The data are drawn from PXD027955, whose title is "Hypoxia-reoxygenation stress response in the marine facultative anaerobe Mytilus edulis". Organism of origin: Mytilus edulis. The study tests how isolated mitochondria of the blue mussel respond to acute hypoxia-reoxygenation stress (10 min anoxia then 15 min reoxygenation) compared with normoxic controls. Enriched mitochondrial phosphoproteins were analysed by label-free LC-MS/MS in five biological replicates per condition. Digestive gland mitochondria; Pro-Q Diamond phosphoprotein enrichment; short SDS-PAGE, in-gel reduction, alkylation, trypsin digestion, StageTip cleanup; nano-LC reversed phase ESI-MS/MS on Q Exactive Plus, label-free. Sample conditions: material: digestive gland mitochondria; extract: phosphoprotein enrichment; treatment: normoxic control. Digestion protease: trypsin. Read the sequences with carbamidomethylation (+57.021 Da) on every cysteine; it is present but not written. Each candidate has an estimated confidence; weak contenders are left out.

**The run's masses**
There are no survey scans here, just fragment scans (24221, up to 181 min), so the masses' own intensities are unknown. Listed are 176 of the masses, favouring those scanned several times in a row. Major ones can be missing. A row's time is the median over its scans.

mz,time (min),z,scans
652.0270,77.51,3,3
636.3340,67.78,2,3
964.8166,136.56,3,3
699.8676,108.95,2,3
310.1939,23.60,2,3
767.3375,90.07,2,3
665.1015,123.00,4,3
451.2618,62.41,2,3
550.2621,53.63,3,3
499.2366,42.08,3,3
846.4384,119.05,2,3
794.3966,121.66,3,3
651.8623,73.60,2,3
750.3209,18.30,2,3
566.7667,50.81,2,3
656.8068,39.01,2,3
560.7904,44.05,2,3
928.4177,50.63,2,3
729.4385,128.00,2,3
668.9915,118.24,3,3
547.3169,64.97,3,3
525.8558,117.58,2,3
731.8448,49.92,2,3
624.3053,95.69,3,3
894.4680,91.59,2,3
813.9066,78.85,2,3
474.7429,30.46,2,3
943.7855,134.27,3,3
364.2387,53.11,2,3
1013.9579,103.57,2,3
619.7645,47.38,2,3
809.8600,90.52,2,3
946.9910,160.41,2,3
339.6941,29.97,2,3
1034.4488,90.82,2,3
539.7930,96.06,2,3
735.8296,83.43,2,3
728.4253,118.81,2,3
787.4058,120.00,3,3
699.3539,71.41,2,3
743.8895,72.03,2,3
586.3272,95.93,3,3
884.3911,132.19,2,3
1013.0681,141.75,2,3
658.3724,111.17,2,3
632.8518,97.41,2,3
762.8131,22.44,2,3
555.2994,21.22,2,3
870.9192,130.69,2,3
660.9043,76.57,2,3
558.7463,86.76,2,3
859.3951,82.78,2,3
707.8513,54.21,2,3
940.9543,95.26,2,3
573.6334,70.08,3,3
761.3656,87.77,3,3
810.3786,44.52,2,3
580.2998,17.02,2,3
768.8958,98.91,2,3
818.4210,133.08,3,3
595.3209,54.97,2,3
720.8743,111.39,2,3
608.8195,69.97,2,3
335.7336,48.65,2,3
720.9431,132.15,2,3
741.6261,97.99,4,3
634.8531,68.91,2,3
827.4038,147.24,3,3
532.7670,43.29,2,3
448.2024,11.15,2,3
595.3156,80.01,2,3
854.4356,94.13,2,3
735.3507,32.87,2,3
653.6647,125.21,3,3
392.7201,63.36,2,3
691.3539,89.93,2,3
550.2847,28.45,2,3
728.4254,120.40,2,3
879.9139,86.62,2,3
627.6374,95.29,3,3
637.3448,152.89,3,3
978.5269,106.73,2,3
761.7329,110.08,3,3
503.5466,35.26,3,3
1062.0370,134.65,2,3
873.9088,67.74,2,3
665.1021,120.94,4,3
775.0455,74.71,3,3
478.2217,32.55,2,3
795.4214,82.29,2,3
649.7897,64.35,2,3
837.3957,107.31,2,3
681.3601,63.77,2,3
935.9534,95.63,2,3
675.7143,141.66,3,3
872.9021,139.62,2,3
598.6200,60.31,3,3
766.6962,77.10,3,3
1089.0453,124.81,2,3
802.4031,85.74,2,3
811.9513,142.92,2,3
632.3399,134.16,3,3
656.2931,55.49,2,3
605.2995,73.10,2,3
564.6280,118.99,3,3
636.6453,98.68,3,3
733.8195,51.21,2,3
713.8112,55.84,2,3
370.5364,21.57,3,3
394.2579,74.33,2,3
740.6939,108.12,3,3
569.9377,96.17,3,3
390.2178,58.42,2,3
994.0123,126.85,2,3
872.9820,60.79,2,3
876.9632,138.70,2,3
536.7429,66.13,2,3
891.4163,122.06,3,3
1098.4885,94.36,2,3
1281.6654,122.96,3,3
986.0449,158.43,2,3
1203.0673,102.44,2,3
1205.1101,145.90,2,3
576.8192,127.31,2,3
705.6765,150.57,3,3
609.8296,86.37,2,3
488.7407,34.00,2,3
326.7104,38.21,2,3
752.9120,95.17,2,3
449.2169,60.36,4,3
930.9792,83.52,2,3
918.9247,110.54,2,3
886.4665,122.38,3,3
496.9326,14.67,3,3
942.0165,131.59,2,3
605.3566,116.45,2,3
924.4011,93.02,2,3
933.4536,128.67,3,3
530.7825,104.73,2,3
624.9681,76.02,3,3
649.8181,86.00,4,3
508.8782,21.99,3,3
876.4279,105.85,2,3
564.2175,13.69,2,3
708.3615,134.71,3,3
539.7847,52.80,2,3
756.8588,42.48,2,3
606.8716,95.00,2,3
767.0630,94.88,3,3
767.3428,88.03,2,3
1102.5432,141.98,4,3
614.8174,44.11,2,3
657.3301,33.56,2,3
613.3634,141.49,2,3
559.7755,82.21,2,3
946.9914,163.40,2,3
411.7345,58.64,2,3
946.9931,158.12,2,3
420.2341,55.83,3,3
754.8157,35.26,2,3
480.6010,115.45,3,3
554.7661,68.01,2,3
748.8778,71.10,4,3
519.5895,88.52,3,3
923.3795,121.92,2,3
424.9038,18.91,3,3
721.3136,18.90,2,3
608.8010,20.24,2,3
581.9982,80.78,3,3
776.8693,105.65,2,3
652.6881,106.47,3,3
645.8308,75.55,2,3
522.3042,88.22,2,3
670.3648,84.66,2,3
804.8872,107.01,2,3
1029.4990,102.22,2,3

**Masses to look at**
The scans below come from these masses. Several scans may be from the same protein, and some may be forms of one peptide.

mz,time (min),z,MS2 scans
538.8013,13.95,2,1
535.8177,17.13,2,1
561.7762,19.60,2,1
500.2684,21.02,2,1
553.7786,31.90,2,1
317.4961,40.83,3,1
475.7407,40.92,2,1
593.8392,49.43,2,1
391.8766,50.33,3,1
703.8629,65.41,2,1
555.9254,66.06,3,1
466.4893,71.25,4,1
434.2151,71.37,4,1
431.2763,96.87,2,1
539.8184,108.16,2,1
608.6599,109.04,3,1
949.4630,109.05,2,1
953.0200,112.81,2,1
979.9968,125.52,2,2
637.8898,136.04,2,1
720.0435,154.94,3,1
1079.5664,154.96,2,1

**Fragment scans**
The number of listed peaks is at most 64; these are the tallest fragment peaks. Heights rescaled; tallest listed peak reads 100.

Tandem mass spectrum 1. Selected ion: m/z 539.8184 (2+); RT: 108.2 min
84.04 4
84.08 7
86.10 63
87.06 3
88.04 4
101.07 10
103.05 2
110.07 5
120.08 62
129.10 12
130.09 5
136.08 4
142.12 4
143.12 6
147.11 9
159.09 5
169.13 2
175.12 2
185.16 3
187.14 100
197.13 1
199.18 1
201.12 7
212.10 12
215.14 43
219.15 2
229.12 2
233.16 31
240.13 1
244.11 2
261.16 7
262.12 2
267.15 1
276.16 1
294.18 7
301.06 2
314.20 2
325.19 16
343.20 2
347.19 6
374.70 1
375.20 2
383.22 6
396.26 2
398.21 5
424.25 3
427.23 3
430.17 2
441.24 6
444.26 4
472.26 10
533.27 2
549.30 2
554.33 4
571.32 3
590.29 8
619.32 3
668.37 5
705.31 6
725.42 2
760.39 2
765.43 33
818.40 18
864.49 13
Annotation: y1 +K (147.11) | y2 +F (294.18) | y3 +F (441.24) | y4 +L (554.33) | y5 +N (668.37) | y6 +P (765.43) | y6++ (383.22) | y7 +V (864.49) | b2 +TI (215.14) | b3 +V (314.20) | y1-H2O (129.10) | y1-NH3 (130.09) | y6-NH3++ (374.70) | b2-H2O (197.13) | a2 (187.14) | int. PN (212.10) | int. LF-CO (233.16) | int. LF (261.16) | int. PNL (325.19) | int. NLF (375.20) | int. IVPN (424.25) | int. PNLF (472.26) | int. PNLFF (619.32) | Imm-K-NH3 (84.08) | Imm-L/I (86.10) | Imm-N (87.06) | Imm-F (120.08)
Possible peptides: {"TIVPNLFFK": 0.99}

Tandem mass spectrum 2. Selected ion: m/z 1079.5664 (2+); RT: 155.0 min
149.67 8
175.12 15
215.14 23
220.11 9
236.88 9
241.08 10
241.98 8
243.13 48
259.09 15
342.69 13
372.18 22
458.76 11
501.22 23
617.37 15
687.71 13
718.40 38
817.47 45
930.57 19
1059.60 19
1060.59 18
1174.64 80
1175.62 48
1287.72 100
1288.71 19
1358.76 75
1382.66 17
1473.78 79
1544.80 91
Annotation: y1 +R (175.12) | y5 (617.37) | y6 +T (718.40) | y7 +V (817.47) | y8 +L (930.57) | y9 +E (1059.60) | y10 +D (1174.64) | y11 +L (1287.72) | y12 +A (1358.76) | y13 +D (1473.78) | y14 +A (1544.80) | b2 +LE (243.13) | b3 +E (372.18) | b4 +E (501.22) | a2 (215.14) | int. EE-H2O (241.08) | int. EE (259.09)
Possible peptides: {"LEEELADALDELVTSEILR": 0.90}

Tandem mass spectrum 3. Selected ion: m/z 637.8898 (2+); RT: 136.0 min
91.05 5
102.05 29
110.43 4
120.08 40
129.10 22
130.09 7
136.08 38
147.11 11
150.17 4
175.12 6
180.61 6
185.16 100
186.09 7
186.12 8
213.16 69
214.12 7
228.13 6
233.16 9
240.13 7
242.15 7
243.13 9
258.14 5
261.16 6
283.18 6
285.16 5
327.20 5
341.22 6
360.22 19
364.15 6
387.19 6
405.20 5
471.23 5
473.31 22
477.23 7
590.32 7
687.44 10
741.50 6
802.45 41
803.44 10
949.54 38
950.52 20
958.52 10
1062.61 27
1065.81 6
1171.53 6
Annotation: y1 +K (147.11) | y3 +NV (360.22) | y6 +TLL (687.44) | y7 +D (802.45) | y8 +F (949.54) | y9 +I (1062.61) | b2 +LV (213.16) | b4 +IF (473.31) | y1-H2O (129.10) | y1-NH3 (130.09) | a2 (185.16) | int. NV-CO (186.12) | int. NV (214.12) | int. LN (228.13) | int. IF-CO (233.16) | int. IF (261.16) | int. LLN (341.22) | int. FDT (364.15) | int. IFDT (477.23) | Imm-F (120.08)
Possible peptides: {"LVIFDTLLNVK": 0.99}

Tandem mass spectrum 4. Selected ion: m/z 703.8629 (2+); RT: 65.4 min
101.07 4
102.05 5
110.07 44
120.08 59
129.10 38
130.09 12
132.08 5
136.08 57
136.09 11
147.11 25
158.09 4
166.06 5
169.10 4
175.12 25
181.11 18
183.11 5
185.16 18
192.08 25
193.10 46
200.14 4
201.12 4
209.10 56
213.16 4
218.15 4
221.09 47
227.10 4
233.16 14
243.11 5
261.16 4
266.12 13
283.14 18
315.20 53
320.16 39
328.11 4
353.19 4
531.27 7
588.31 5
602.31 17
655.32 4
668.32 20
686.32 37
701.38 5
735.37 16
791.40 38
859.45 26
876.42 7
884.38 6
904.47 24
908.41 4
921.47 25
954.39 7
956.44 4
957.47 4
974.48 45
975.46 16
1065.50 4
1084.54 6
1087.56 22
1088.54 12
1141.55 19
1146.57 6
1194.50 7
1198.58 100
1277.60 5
Annotation: y1 +K (147.11) | y2 +A (218.15) | y3 +P (315.20) | y5 +SE (531.27) | y6 +A (602.31) | y7 +V (701.38) | y9 +GT (859.45) | y10 +D (974.48) | y11 +I (1087.56) | b2 +GY (221.09) | b3 +V (320.16) | y1-H2O (129.10) | y1-NH3 (130.09) | y2-H2O (200.14) | y2-NH3 (201.12) | a2 (193.10) | Imm-E (102.05) | Imm-Y (136.08)
Possible peptides: {"GYVIDGTVASEPAK": 0.99}

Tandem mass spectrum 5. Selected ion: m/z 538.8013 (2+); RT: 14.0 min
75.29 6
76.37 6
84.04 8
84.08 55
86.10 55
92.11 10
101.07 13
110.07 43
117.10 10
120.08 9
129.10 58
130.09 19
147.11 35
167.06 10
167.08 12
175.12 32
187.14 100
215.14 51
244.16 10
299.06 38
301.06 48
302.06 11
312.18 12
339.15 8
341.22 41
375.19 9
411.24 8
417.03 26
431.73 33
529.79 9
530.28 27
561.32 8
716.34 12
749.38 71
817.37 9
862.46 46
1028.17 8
Annotation: y1 +R (175.12) | y2 +H (312.18) | y3 +V (411.24) | y6 +SNH (749.38) | y6++ (375.19) | y7 +I (862.46) | y7++ (431.73) | b2 +TL (215.14) | a2 (187.14) | precursor-H2O++ (529.79) | precursor-NH3++ (530.28) | Imm-L/I (86.10) | Imm-H (110.07)
Possible peptides: {"TLISNHVHR": 0.98}

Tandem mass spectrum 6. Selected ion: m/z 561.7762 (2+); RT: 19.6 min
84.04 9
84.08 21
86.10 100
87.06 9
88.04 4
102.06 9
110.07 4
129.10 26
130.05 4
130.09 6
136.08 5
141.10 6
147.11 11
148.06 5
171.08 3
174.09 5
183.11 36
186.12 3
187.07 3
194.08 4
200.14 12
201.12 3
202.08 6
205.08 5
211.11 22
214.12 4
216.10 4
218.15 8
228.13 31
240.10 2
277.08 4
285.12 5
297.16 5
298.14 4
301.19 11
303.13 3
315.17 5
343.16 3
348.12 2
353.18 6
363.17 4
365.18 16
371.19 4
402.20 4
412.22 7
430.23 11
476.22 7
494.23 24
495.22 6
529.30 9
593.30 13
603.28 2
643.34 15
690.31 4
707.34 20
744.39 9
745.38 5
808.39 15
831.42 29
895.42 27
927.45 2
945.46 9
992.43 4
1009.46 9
Annotation: y1 +K (147.11) | y2 +A (218.15) | y3 +M[Oxidation] (365.18) | y4 +E (494.23) | y5 +V (593.30) | y5++ (297.16) | y6 +N (707.34) | y7 +T (808.39) | y8 +S (895.42) | y9 +N (1009.46) | b2 +LN (228.13) | b3 +S (315.17) | y1-H2O (129.10) | y1-NH3 (130.09) | y2-NH3 (201.12) | y3-CH4SO (301.19) | y4-CH4SO (430.23) | y4-H2O (476.22) | y5-CH4SO (529.30) | y6-CH4SO (643.34) | y6-NH3 (690.31) | y7-CH4SO (744.39) | y8-CH4SO (831.42) | y9-CH4SO (945.46) | y9-NH3 (992.43) | b2-NH3 (211.11) | b3-NH3 (298.14) | a2 (200.14) | int. NS-CO (174.09) | int. NV-CO (186.12) | int. NS (202.08) | int. NV (214.12) | int. TN (216.10) | int. EM[Oxidation] (277.08) | int. NST-H2O (285.12) | int. NST (303.13) | int. NVE (343.16) | int. EM[Oxidation]A (348.12) | int. STNV (402.20) | Imm-E-H2O (84.04) | Imm-K-NH3 (84.08) | Imm-L/I (86.10) | Imm-N (87.06) | Imm-E (102.06)
Possible peptides: {"LNSTNVEM[Oxidation]AK": 0.99}

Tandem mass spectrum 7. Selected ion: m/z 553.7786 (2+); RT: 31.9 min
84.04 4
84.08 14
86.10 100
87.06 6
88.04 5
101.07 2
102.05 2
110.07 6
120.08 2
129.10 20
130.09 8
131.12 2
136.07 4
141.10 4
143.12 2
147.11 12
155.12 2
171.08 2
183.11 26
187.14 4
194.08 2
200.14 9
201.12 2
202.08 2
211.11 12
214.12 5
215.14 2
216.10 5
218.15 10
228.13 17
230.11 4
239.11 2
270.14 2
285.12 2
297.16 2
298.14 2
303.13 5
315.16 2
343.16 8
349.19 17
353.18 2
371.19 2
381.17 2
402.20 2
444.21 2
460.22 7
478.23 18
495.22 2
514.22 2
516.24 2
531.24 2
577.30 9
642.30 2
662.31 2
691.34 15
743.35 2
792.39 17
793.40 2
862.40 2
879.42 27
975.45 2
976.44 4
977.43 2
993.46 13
Against scan 6, the neutral mass is about 16.00 Da lighter. Recurring here: that scan's b2, b3, y1 and y2. Moved by the same mass: that scan's y3 to 349.19, y4 to 478.23, y5 to 577.30, y6 to 691.34, y7 to 792.39.
Annotation: y1 +K (147.11) | y2 +A (218.15) | y3 +M (349.19) | y4 +E (478.23) | y5 +V (577.30) | y6 +N (691.34) | y7 +T (792.39) | y8 +S (879.42) | y9 +N (993.46) | b2 +LN (228.13) | b3 +S (315.16) | y1-H2O (129.10) | y1-NH3 (130.09) | y2-NH3 (201.12) | y4-H2O (460.22) | y8-NH3 (862.40) | y9-H2O (975.45) | y9-NH3 (976.44) | b2-NH3 (211.11) | b3-H2O (297.16) | b3-NH3 (298.14) | a2 (200.14) | int. NS (202.08) | int. NV (214.12) | int. TN (216.10) | int. NST-H2O (285.12) | int. NST (303.13) | int. NVE (343.16) | int. STNV (402.20) | int. TNVE (444.21) | Imm-E-H2O (84.04) | Imm-K-NH3 (84.08) | Imm-L/I (86.10) | Imm-N (87.06) | Imm-E (102.05)
Possible peptides: {"LNSTNVEMAK": 0.99}

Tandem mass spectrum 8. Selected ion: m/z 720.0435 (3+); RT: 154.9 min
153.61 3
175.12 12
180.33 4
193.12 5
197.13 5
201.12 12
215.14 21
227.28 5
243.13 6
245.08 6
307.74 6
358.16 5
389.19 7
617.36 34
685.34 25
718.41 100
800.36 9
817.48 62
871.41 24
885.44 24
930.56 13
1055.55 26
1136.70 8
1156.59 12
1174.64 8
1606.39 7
The same neutral mass as scan 2, at another charge and at about the same time. Shared peaks include that scan's b2, y1, y5, y6, y7, y8 and y10.
Annotation: y1 +R (175.12) | y5 (617.36) | y6 +T (718.41) | y7 +V (817.48) | y8 +L (930.56) | y10 +DE (1174.64) | b2 +LE (243.13) | b6 (685.34) | b7 +D (800.36) | b8 +A (871.41) | a2 (215.14) | int. VT (201.12) | int. DE (245.08) | int. LDE (358.16)
Possible peptides: {"LEEELADALDELVTSEILR": 0.99}

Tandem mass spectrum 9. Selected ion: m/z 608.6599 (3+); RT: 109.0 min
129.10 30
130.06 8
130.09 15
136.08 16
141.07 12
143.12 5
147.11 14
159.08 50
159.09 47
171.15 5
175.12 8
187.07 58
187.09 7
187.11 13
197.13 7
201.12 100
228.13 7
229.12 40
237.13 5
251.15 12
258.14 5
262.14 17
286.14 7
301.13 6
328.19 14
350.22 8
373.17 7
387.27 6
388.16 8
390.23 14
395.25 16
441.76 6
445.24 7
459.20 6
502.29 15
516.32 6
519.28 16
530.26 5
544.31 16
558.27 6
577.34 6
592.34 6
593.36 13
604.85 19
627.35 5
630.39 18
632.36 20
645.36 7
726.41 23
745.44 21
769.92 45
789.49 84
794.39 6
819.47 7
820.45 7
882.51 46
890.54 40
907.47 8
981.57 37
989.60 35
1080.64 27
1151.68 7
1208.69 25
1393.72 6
Annotation: y1 +K (147.11) | y2 +D (262.14) | y3 +K (390.23) | y4 +E (519.28) | y5 +I (632.36) | y6 +I (745.44) | y7 +H (882.51) | y7++ (441.76) | y8 +V (981.57) | y9 +V (1080.64) | y10 +A (1151.68) | y11 +G (1208.69) | y11++ (604.85) | y13++ +GW (726.41) | y14++ +S (769.92) | y15++ +V (819.47) | b2 +DA (187.07) | b3 +V (286.14) | b4 +S (373.17) | y1-H2O (129.10) | y1-NH3 (130.09) | y3-NH3++ (187.11) | a2 (159.08) | a3 (258.14) | int. GAV (228.13) | int. VH (237.13) | int. HI (251.15) | int. GWG (301.13) | int. VHI (350.22) | int. SGWG (388.16) | Imm-W (159.09)
Possible peptides: {"DAVSGWGAVVHIIEKDK": 0.99}
Further peaks fit a co-eluting peptide: DIVTPVTFVVK/2 at m/z 609.36, with b2 (229.12) | b3 (328.19) | y5 (593.36) | y7 (789.49) | y8 (890.54) | y9 (989.60)

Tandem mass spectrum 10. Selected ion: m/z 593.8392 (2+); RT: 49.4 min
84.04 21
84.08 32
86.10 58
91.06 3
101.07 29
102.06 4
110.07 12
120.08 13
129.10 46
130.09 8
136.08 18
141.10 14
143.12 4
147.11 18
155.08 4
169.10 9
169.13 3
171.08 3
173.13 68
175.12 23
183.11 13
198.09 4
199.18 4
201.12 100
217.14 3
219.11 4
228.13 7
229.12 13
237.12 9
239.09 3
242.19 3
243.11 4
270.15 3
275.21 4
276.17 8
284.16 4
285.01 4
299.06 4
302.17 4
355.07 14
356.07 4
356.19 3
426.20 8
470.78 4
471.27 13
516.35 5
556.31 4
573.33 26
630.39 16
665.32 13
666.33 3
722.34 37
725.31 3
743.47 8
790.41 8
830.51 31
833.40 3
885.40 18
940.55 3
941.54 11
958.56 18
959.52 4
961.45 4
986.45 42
Annotation: y1 +K (147.11) | y2 +K (275.21) | y5 +GAL (516.35) | y6 +N (630.39) | y7 +I (743.47) | y8 +S (830.51) | y9 +Q (958.56) | b2 +DI (229.12) | y1-H2O (129.10) | y1-NH3 (130.09) | y9-H2O (940.55) | y9-NH3 (941.54) | y9-H2O++ (470.78) | y9-NH3++ (471.27) | b4-H2O (426.20) | a2 (201.12) | int. NGA (243.11) | int. INGA (356.19) | Imm-Q-NH3 (84.04) | Imm-K-NH3 (84.08) | Imm-L/I (86.10) | Imm-Q (101.07)
Possible peptides: {"DIQSINGALKK": 0.90}

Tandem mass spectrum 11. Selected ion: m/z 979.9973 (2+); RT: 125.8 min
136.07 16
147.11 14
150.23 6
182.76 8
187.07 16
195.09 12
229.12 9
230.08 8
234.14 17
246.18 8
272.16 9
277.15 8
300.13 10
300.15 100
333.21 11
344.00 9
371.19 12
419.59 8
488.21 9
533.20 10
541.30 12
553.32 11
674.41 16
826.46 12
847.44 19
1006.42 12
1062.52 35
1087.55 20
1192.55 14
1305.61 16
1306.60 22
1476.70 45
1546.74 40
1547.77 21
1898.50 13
Annotation: y1 +K (147.11) | y2 +S (234.14) | y3 +V (333.21) | y6 +LDL (674.41) | y10 (1062.52) | y12 +NE (1305.61) | y15 +AGL (1546.74) | b2 +DA (187.07) | b3 +I (300.15) | b6 +IAG (541.30) | a3 (272.16) | int. DL (229.12) | y12 13C (1306.60)
Possible peptides: {"DAIIAGLNETDGDLDLVSK": 0.99}

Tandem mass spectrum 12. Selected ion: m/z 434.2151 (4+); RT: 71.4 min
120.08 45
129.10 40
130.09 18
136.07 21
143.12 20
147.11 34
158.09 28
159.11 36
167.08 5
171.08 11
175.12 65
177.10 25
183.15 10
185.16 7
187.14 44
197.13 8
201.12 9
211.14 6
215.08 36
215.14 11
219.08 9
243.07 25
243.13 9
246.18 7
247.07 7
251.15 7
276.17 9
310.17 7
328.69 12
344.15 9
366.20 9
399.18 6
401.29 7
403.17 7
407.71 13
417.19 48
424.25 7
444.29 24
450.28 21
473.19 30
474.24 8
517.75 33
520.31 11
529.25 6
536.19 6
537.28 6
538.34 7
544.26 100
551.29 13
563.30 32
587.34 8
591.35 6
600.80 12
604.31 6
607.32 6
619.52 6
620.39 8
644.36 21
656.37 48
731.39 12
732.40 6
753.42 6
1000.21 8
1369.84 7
Annotation: y1 +R (175.12) | y3 +FK (450.28) | y4 +H (587.34) | y5 +G (644.36) | y6 +S (731.39) | y6++ (366.20) | y8++ +DT (474.24) | y9++ +S (517.75) | b2 +LE (243.13) | b4 +DD (473.19) | y1-NH3 (158.09) | y7-H2O++ (407.71) | a2 (215.14) | int. DDI (344.15) | Imm-F (120.08)
Possible peptides: {"LEDDIISDTSGHFKR with an M+1 precursor": 0.90}

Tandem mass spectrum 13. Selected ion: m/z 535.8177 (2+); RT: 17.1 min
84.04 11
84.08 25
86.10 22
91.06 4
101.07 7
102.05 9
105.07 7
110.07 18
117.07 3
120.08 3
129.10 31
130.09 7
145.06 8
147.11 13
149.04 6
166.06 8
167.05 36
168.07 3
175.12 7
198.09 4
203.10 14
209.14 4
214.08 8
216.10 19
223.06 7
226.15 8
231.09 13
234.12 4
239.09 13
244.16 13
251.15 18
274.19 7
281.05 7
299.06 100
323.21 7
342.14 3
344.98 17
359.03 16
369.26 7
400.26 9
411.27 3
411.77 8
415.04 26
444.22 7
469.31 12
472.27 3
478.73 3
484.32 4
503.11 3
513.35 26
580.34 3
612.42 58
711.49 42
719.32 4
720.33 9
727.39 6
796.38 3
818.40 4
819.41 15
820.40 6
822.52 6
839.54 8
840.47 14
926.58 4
Annotation: y1 +K (147.11) | y2 +P (244.16) | y3 +R (400.26) | y4 +L (513.35) | y5 +V (612.42) | y6 +V (711.49) | y7 +Q (839.54) | y8 +S (926.58) | b2 +GS (145.06) | y1-H2O (129.10) | y1-NH3 (130.09) | y2-H2O (226.15) | y7-NH3 (822.52) | y7-NH3++ (411.77) | b3-H2O (214.08) | b4-H2O (342.14) | a2 (117.07) | int. VLR (369.26) | Imm-Q-NH3 (84.04) | Imm-K-NH3 (84.08) | Imm-L/I (86.10) | Imm-Q (101.07)
Possible peptides: {"GSSQVVLRPK": 0.99}

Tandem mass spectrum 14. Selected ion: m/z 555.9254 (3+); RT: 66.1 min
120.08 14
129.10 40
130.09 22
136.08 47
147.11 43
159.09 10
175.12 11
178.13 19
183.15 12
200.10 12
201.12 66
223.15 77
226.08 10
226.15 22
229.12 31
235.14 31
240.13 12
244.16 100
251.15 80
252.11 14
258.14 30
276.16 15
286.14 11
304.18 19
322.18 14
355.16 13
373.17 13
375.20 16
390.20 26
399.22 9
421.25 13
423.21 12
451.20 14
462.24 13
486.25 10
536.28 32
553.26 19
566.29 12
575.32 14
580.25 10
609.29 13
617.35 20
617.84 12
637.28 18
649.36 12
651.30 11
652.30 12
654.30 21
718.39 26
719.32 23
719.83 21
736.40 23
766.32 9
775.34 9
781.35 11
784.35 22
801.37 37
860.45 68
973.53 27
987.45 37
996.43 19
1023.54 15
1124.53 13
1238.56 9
Annotation: y1 +K (147.11) | y2 +E (276.16) | y3 +N (390.20) | y4 +Y (553.26) | y5 +T (654.30) | y6 +F (801.37) | y7 +W (987.45) | y8 +H (1124.53) | y9 +N (1238.56) | y11++ +AQ (719.32) | b2 +VE (229.12) | y1-H2O (129.10) | y1-NH3 (130.09) | y2-H2O (258.14) | y3-NH3 (373.17) | y5-NH3 (637.28) | y6-NH3 (784.35) | y12-NH3++ (775.34) | a2 (201.12) | int. AQNH (451.20) | Imm-F (120.08) | Imm-Y (136.08) | Imm-W (159.09)
Possible peptides: {"VEAQNHWFTYNEK": 0.99}
Further peaks fit a co-eluting peptide: HLAVDISMPK/2 at m/z 555.80, with y2 (244.16) | b2 (251.15) | b3 (322.18) | y3 (375.20) | b4 (421.25) | y4 (462.24) | b5 (536.28) | y5 (575.32) | b6 (649.36) | b7 (736.40) | y8 (860.45) | y9 (973.53)

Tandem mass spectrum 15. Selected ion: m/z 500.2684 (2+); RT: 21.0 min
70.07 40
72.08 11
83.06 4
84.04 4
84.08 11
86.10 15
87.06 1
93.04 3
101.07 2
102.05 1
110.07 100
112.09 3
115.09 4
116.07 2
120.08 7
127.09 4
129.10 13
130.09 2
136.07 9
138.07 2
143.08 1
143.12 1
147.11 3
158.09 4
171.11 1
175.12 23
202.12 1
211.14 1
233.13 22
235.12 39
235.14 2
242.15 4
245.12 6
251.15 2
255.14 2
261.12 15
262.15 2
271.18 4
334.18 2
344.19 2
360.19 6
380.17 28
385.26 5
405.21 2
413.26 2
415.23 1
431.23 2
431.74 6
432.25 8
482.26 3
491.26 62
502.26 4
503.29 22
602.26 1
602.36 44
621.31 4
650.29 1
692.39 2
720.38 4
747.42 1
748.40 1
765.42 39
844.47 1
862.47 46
Annotation: y1 +R (175.12) | y2 +S (262.15) | y4 +AV (432.25) | y5 +A (503.29) | y6 +V (602.36) | y7 +Y (765.42) | y8 +P (862.47) | y8++ (431.74) | b2 +HP (235.12) | y1-NH3 (158.09) | y2-NH3 (245.12) | y3-NH3 (344.19) | y4-NH3 (415.23) | y7-H2O (747.42) | y7-NH3 (748.40) | y8-H2O (844.47) | b3-H2O (380.17) | b6-H2O (621.31) | b7-H2O (720.38) | precursor-H2O++ (491.26) | int. AA-CO (115.09) | int. AA (143.08) | int. VA-CO (143.12) | int. VA (171.11) | int. PY-CO (233.13) | int. VAA (242.15) | int. PY (261.12) | int. YVA (334.18) | int. PYV (360.19) | int. YVAA (405.21) | int. PYVA (431.23) | int. PYVAA (502.26) | Imm-P (70.07) | Imm-V (72.08) | Imm-H (110.07) | Imm-R-NH3 (112.09) | Imm-Y (136.07)
Possible peptides: {"HPYVAAVSR": 0.90}

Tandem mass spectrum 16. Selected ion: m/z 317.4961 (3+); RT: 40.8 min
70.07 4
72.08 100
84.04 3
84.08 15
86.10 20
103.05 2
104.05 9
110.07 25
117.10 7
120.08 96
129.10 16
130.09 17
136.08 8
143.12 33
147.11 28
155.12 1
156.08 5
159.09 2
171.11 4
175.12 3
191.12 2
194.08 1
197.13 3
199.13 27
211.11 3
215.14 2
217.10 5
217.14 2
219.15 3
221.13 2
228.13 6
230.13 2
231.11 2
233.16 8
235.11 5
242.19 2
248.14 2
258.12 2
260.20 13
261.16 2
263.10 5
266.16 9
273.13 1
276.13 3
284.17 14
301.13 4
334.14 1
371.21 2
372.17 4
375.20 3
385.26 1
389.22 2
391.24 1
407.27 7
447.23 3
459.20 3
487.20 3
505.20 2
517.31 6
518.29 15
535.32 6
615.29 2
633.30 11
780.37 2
Annotation: y1 +K (147.11) | y2 +H (284.17) | y3 +Y (447.23) | y5 +DA (633.30) | y6 +F (780.37) | b2 +AV (171.11) | y1-H2O (129.10) | y1-NH3 (130.09) | y2-H2O (266.16) | y5-H2O (615.29) | a2 (143.12) | int. AY (235.11) | int. FD (263.10) | int. YH-CO (273.13) | int. YH (301.13) | int. FDA (334.14) | int. AYH (372.17) | int. DAYH (487.20) | Imm-V (72.08) | Imm-K-NH3 (84.08) | Imm-H (110.07) | Imm-F (120.08) | Imm-Y (136.08)
Possible peptides: {"AVFDAYHK": 0.99}

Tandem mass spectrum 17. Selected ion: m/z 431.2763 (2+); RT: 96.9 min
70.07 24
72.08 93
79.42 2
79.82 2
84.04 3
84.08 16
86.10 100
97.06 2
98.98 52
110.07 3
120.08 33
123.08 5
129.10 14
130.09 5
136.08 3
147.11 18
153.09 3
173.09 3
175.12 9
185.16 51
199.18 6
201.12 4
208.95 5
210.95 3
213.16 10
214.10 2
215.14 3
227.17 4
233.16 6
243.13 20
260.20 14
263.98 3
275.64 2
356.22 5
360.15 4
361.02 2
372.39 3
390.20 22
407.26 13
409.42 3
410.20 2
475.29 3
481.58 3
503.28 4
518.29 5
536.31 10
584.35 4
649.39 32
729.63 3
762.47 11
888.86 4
Annotation: -
Possible peptides: unidentified

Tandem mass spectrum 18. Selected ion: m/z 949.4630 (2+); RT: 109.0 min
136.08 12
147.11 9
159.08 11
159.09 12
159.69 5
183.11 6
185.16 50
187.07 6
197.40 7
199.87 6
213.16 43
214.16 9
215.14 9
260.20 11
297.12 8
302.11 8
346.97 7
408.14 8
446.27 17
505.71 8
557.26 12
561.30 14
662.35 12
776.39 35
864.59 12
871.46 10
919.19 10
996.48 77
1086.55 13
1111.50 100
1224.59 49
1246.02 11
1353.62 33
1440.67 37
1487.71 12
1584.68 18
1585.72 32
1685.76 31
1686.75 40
Annotation: y1 +K (147.11) | y2 +L (260.20) | y3 +W (446.27) | y4 +D (561.30) | y5 +T (662.35) | y6 +N (776.39) | y8 +GY (996.48) | y9 +D (1111.50) | y10 +L (1224.59) | y11 +E (1353.62) | y12 +S (1440.67) | y15 +TGS (1685.76) | b2 +VL (213.16) | a2 (185.16) | int. TG (159.08) | int. LT (215.14) | Imm-Y (136.08) | Imm-W (159.09)
Possible peptides: {"VLTGSSELDGYNTDWLK": 0.99}

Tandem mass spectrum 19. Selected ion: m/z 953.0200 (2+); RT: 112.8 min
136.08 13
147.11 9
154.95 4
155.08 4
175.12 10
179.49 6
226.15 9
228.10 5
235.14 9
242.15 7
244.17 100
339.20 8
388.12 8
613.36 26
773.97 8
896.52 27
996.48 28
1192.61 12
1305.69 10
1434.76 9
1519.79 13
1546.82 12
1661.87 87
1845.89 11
Annotation: y1 +K (147.11) | y2 +P (244.17) | b8 (996.48) | b10 +PV (1192.61) | b11 +I (1305.69) | b14 +AGL (1546.82) | b15 +D (1661.87) | y2-H2O (226.15) | int. GP (155.08) | int. IAG (242.15) | Imm-Y (136.08)
Possible peptides: {"RFGPYFVEPVIAGLDPK": 0.90}

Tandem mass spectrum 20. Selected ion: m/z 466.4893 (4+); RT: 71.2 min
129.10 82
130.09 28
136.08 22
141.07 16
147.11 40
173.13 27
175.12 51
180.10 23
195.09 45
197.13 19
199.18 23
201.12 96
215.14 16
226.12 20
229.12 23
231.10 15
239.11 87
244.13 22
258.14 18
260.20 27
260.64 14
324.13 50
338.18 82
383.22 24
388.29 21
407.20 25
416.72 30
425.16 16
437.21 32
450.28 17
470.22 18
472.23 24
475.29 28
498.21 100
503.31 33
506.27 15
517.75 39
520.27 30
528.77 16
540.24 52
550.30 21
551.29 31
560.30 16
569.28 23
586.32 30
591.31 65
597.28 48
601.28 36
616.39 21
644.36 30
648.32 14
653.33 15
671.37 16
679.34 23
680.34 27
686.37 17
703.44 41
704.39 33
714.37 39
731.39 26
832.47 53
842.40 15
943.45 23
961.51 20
Annotation: y1 +K (147.11) | y2 +L (260.20) | y3 +K (388.29) | y4 +D (503.31) | y6 +SI (703.44) | y7 +E (832.47) | y8 +E (961.51) | y10++ +GT (560.30) | b2 +TH (239.11) | b3 +V (338.18) | b4 +C (498.21) | b5 +V (597.28) | y1-H2O (129.10) | y1-NH3 (130.09) | y10-H2O++ (551.29) | a4 (470.22) | a5 (569.28)
Possible peptides: {"THVCVFGTEESIDKLK": 0.99}
Further peaks fit a co-eluting peptide: KLEDDIISDTSGHFKR/4 at m/z 465.99, with y1 (175.12) | y3 (450.28) | b5 (601.28) | y5 (644.36) | b6 (714.37) | y6 (731.39)

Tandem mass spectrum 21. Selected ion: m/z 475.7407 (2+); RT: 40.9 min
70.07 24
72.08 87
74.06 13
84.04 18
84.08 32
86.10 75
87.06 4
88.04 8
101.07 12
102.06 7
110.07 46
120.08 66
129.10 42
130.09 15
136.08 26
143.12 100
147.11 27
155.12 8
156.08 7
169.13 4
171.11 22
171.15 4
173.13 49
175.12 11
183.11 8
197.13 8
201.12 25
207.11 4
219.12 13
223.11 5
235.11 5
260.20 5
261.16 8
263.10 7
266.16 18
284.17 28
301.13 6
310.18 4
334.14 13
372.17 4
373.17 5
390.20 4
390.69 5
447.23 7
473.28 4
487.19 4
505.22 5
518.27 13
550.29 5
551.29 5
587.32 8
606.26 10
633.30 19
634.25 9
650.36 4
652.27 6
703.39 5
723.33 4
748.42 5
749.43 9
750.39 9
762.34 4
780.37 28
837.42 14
The same neutral mass as scan 16, at another charge and at about the same time. Shared peaks include that scan's b2, y1, y2, y3, y5 and y6.
Annotation: y1 +K (147.11) | y2 +H (284.17) | y3 +Y (447.23) | y4 +A (518.27) | y5 +D (633.30) | y6 +F (780.37) | y6++ (390.69) | b2 +AV (171.11) | y1-H2O (129.10) | y1-NH3 (130.09) | y2-H2O (266.16) | a2 (143.12) | int. AY-CO (207.11) | int. AY (235.11) | int. FD (263.10) | int. YH (301.13) | int. FDA (334.14) | int. AYH (372.17) | int. DAYH (487.19) | Imm-V (72.08) | Imm-K-NH3 (84.08) | Imm-D (88.04) | Imm-H (110.07) | Imm-F (120.08) | Imm-Y (136.08)
Possible peptides: {"AVFDAYHK": 0.99}

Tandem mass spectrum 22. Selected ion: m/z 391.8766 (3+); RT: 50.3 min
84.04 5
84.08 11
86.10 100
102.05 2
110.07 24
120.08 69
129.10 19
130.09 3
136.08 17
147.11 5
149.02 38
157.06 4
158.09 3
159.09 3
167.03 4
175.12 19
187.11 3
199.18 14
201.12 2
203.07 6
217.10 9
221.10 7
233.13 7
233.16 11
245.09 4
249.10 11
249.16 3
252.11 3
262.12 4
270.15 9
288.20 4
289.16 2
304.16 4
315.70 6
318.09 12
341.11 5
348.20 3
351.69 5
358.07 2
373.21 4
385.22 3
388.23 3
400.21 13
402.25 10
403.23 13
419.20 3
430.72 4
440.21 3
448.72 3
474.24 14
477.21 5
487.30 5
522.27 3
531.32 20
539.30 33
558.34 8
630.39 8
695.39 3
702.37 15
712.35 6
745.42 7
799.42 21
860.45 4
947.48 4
Annotation: y1 +R (175.12) | y2 +I (288.20) | y3 +N (402.25) | y4 +H (539.30) | y4++ (270.15) | y5 +Y (702.37) | y5++ (351.69) | y6 +P (799.42) | y6++ (400.21) | y1-NH3 (158.09) | y3-NH3 (385.22) | y4-NH3 (522.27) | y7-NH3++ (448.72) | a2 (233.16) | int. HN (252.11) | int. FN (262.12) | Imm-L/I (86.10) | Imm-H (110.07) | Imm-F (120.08) | Imm-Y (136.08)
Possible peptides: {"LFNPYHNIR": 0.99}
Further peaks fit a co-eluting peptide: LISDDVKVER/3 at m/z 391.89, with y2 (304.16) | y3 (403.23) | y4 (531.32) | y5 (630.39) | y6 (745.42) | y7 (860.45) | y8 (947.48)

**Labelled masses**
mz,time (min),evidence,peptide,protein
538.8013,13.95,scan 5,TLISNHVHR,PRKAG (A0A8S3Q857)
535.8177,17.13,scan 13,GSSQVVLRPK,"D-2-hydroxyglutarate dehydrogenase, mitochondrial (A0A8S3V789)"
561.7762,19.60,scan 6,LNSTNVEM[Oxidation]AK,Proteasome subunit alpha type (A0A8S3PV36)
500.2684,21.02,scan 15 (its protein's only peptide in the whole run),HPYVAAVSR,CYP4B1 (A0A8S3RXD2) (rests on one peptide)
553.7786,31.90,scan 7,LNSTNVEMAK,Proteasome subunit alpha type (A0A8S3PV36)
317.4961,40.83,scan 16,AVFDAYHK,Annexin (A0A8S3Q2H6)
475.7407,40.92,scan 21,AVFDAYHK,Annexin (A0A8S3Q2H6)
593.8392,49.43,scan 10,DIQSINGALKK,5MP1/2-like HEAT domain-containing protein (A0A8S3RS40)
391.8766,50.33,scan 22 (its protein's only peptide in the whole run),LFNPYHNIR,"Stromal cell-derived factor 2-like protein 1,Stromal cell-derived factor 2-like protein,Stromal cell-derived factor 2 (A0A8S3SZQ5) (rests on one peptide)"
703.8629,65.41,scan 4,GYVIDGTVASEPAK,"D-2-hydroxyglutarate dehydrogenase, mitochondrial (A0A8S3V789)"
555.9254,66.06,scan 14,VEAQNHWFTYNEK,Proteasome subunit alpha type (A0A8S3PV36)
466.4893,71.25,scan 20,THVCVFGTEESIDKLK,5MP1/2-like HEAT domain-containing protein (A0A8S3RS40)
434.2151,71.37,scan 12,LEDDIISDTSGHFKR with an M+1 precursor,Annexin (A0A8S3Q2H6)
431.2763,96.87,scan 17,unassigned,-
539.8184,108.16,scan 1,TIVPNLFFK,DHRS7B (A0A8S3R352)
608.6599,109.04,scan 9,DAVSGWGAVVHIIEKDK,Proteasome subunit beta (A0A8S3PRZ5)
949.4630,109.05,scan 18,VLTGSSELDGYNTDWLK,"D-2-hydroxyglutarate dehydrogenase, mitochondrial (A0A8S3V789)"
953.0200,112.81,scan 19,RFGPYFVEPVIAGLDPK,Proteasome subunit beta (A0A8S3PRZ5)
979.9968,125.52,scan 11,DAIIAGLNETDGDLDLVSK,5MP1/2-like HEAT domain-containing protein (A0A8S3RS40)
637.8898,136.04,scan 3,LVIFDTLLNVK,PRKAG (A0A8S3Q857)
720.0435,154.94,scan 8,LEEELADALDELVTSEILR,GPAT1_2 (A0A8S3TXP2)
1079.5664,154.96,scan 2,LEEELADALDELVTSEILR,GPAT1_2 (A0A8S3TXP2)

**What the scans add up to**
- Scans 3 and 5: 2 peptides of PRKAG (MEDL_5895, A0A8S3Q857). These scans cover residues 330-340 and 425-433 of its 618 residues.
- Scans 4, 13 and 18: 3 peptides of D-2-hydroxyglutarate dehydrogenase, mitochondrial (MEDL_62407, A0A8S3V789). These scans cover residues 68-84, 88-97 and 356-369 of its 513 residues.
- Scans 6, 7 and 14: 2 peptides of Proteasome subunit alpha type (MEDL_2383, A0A8S3PV36). These scans cover residues 78-90 and 194-203 of its 225 residues.
- Scans 9 and 19: 2 peptides of Proteasome subunit beta (MEDL_2024, A0A8S3PRZ5). These scans cover residues 99-115 and 178-194 of its 205 residues.
- Scans 10, 11 and 20: 3 peptides of 5MP1/2-like HEAT domain-containing protein (MEDL_25034, A0A8S3RS40). These scans cover residues 33-51, 97-112 and 202-212 of its 313 residues.
- Scans 12, 16 and 21: 2 peptides of Annexin (MEDL_5833, A0A8S3Q2H6). These scans cover residues 135-149 and 206-213 of its 222 residues.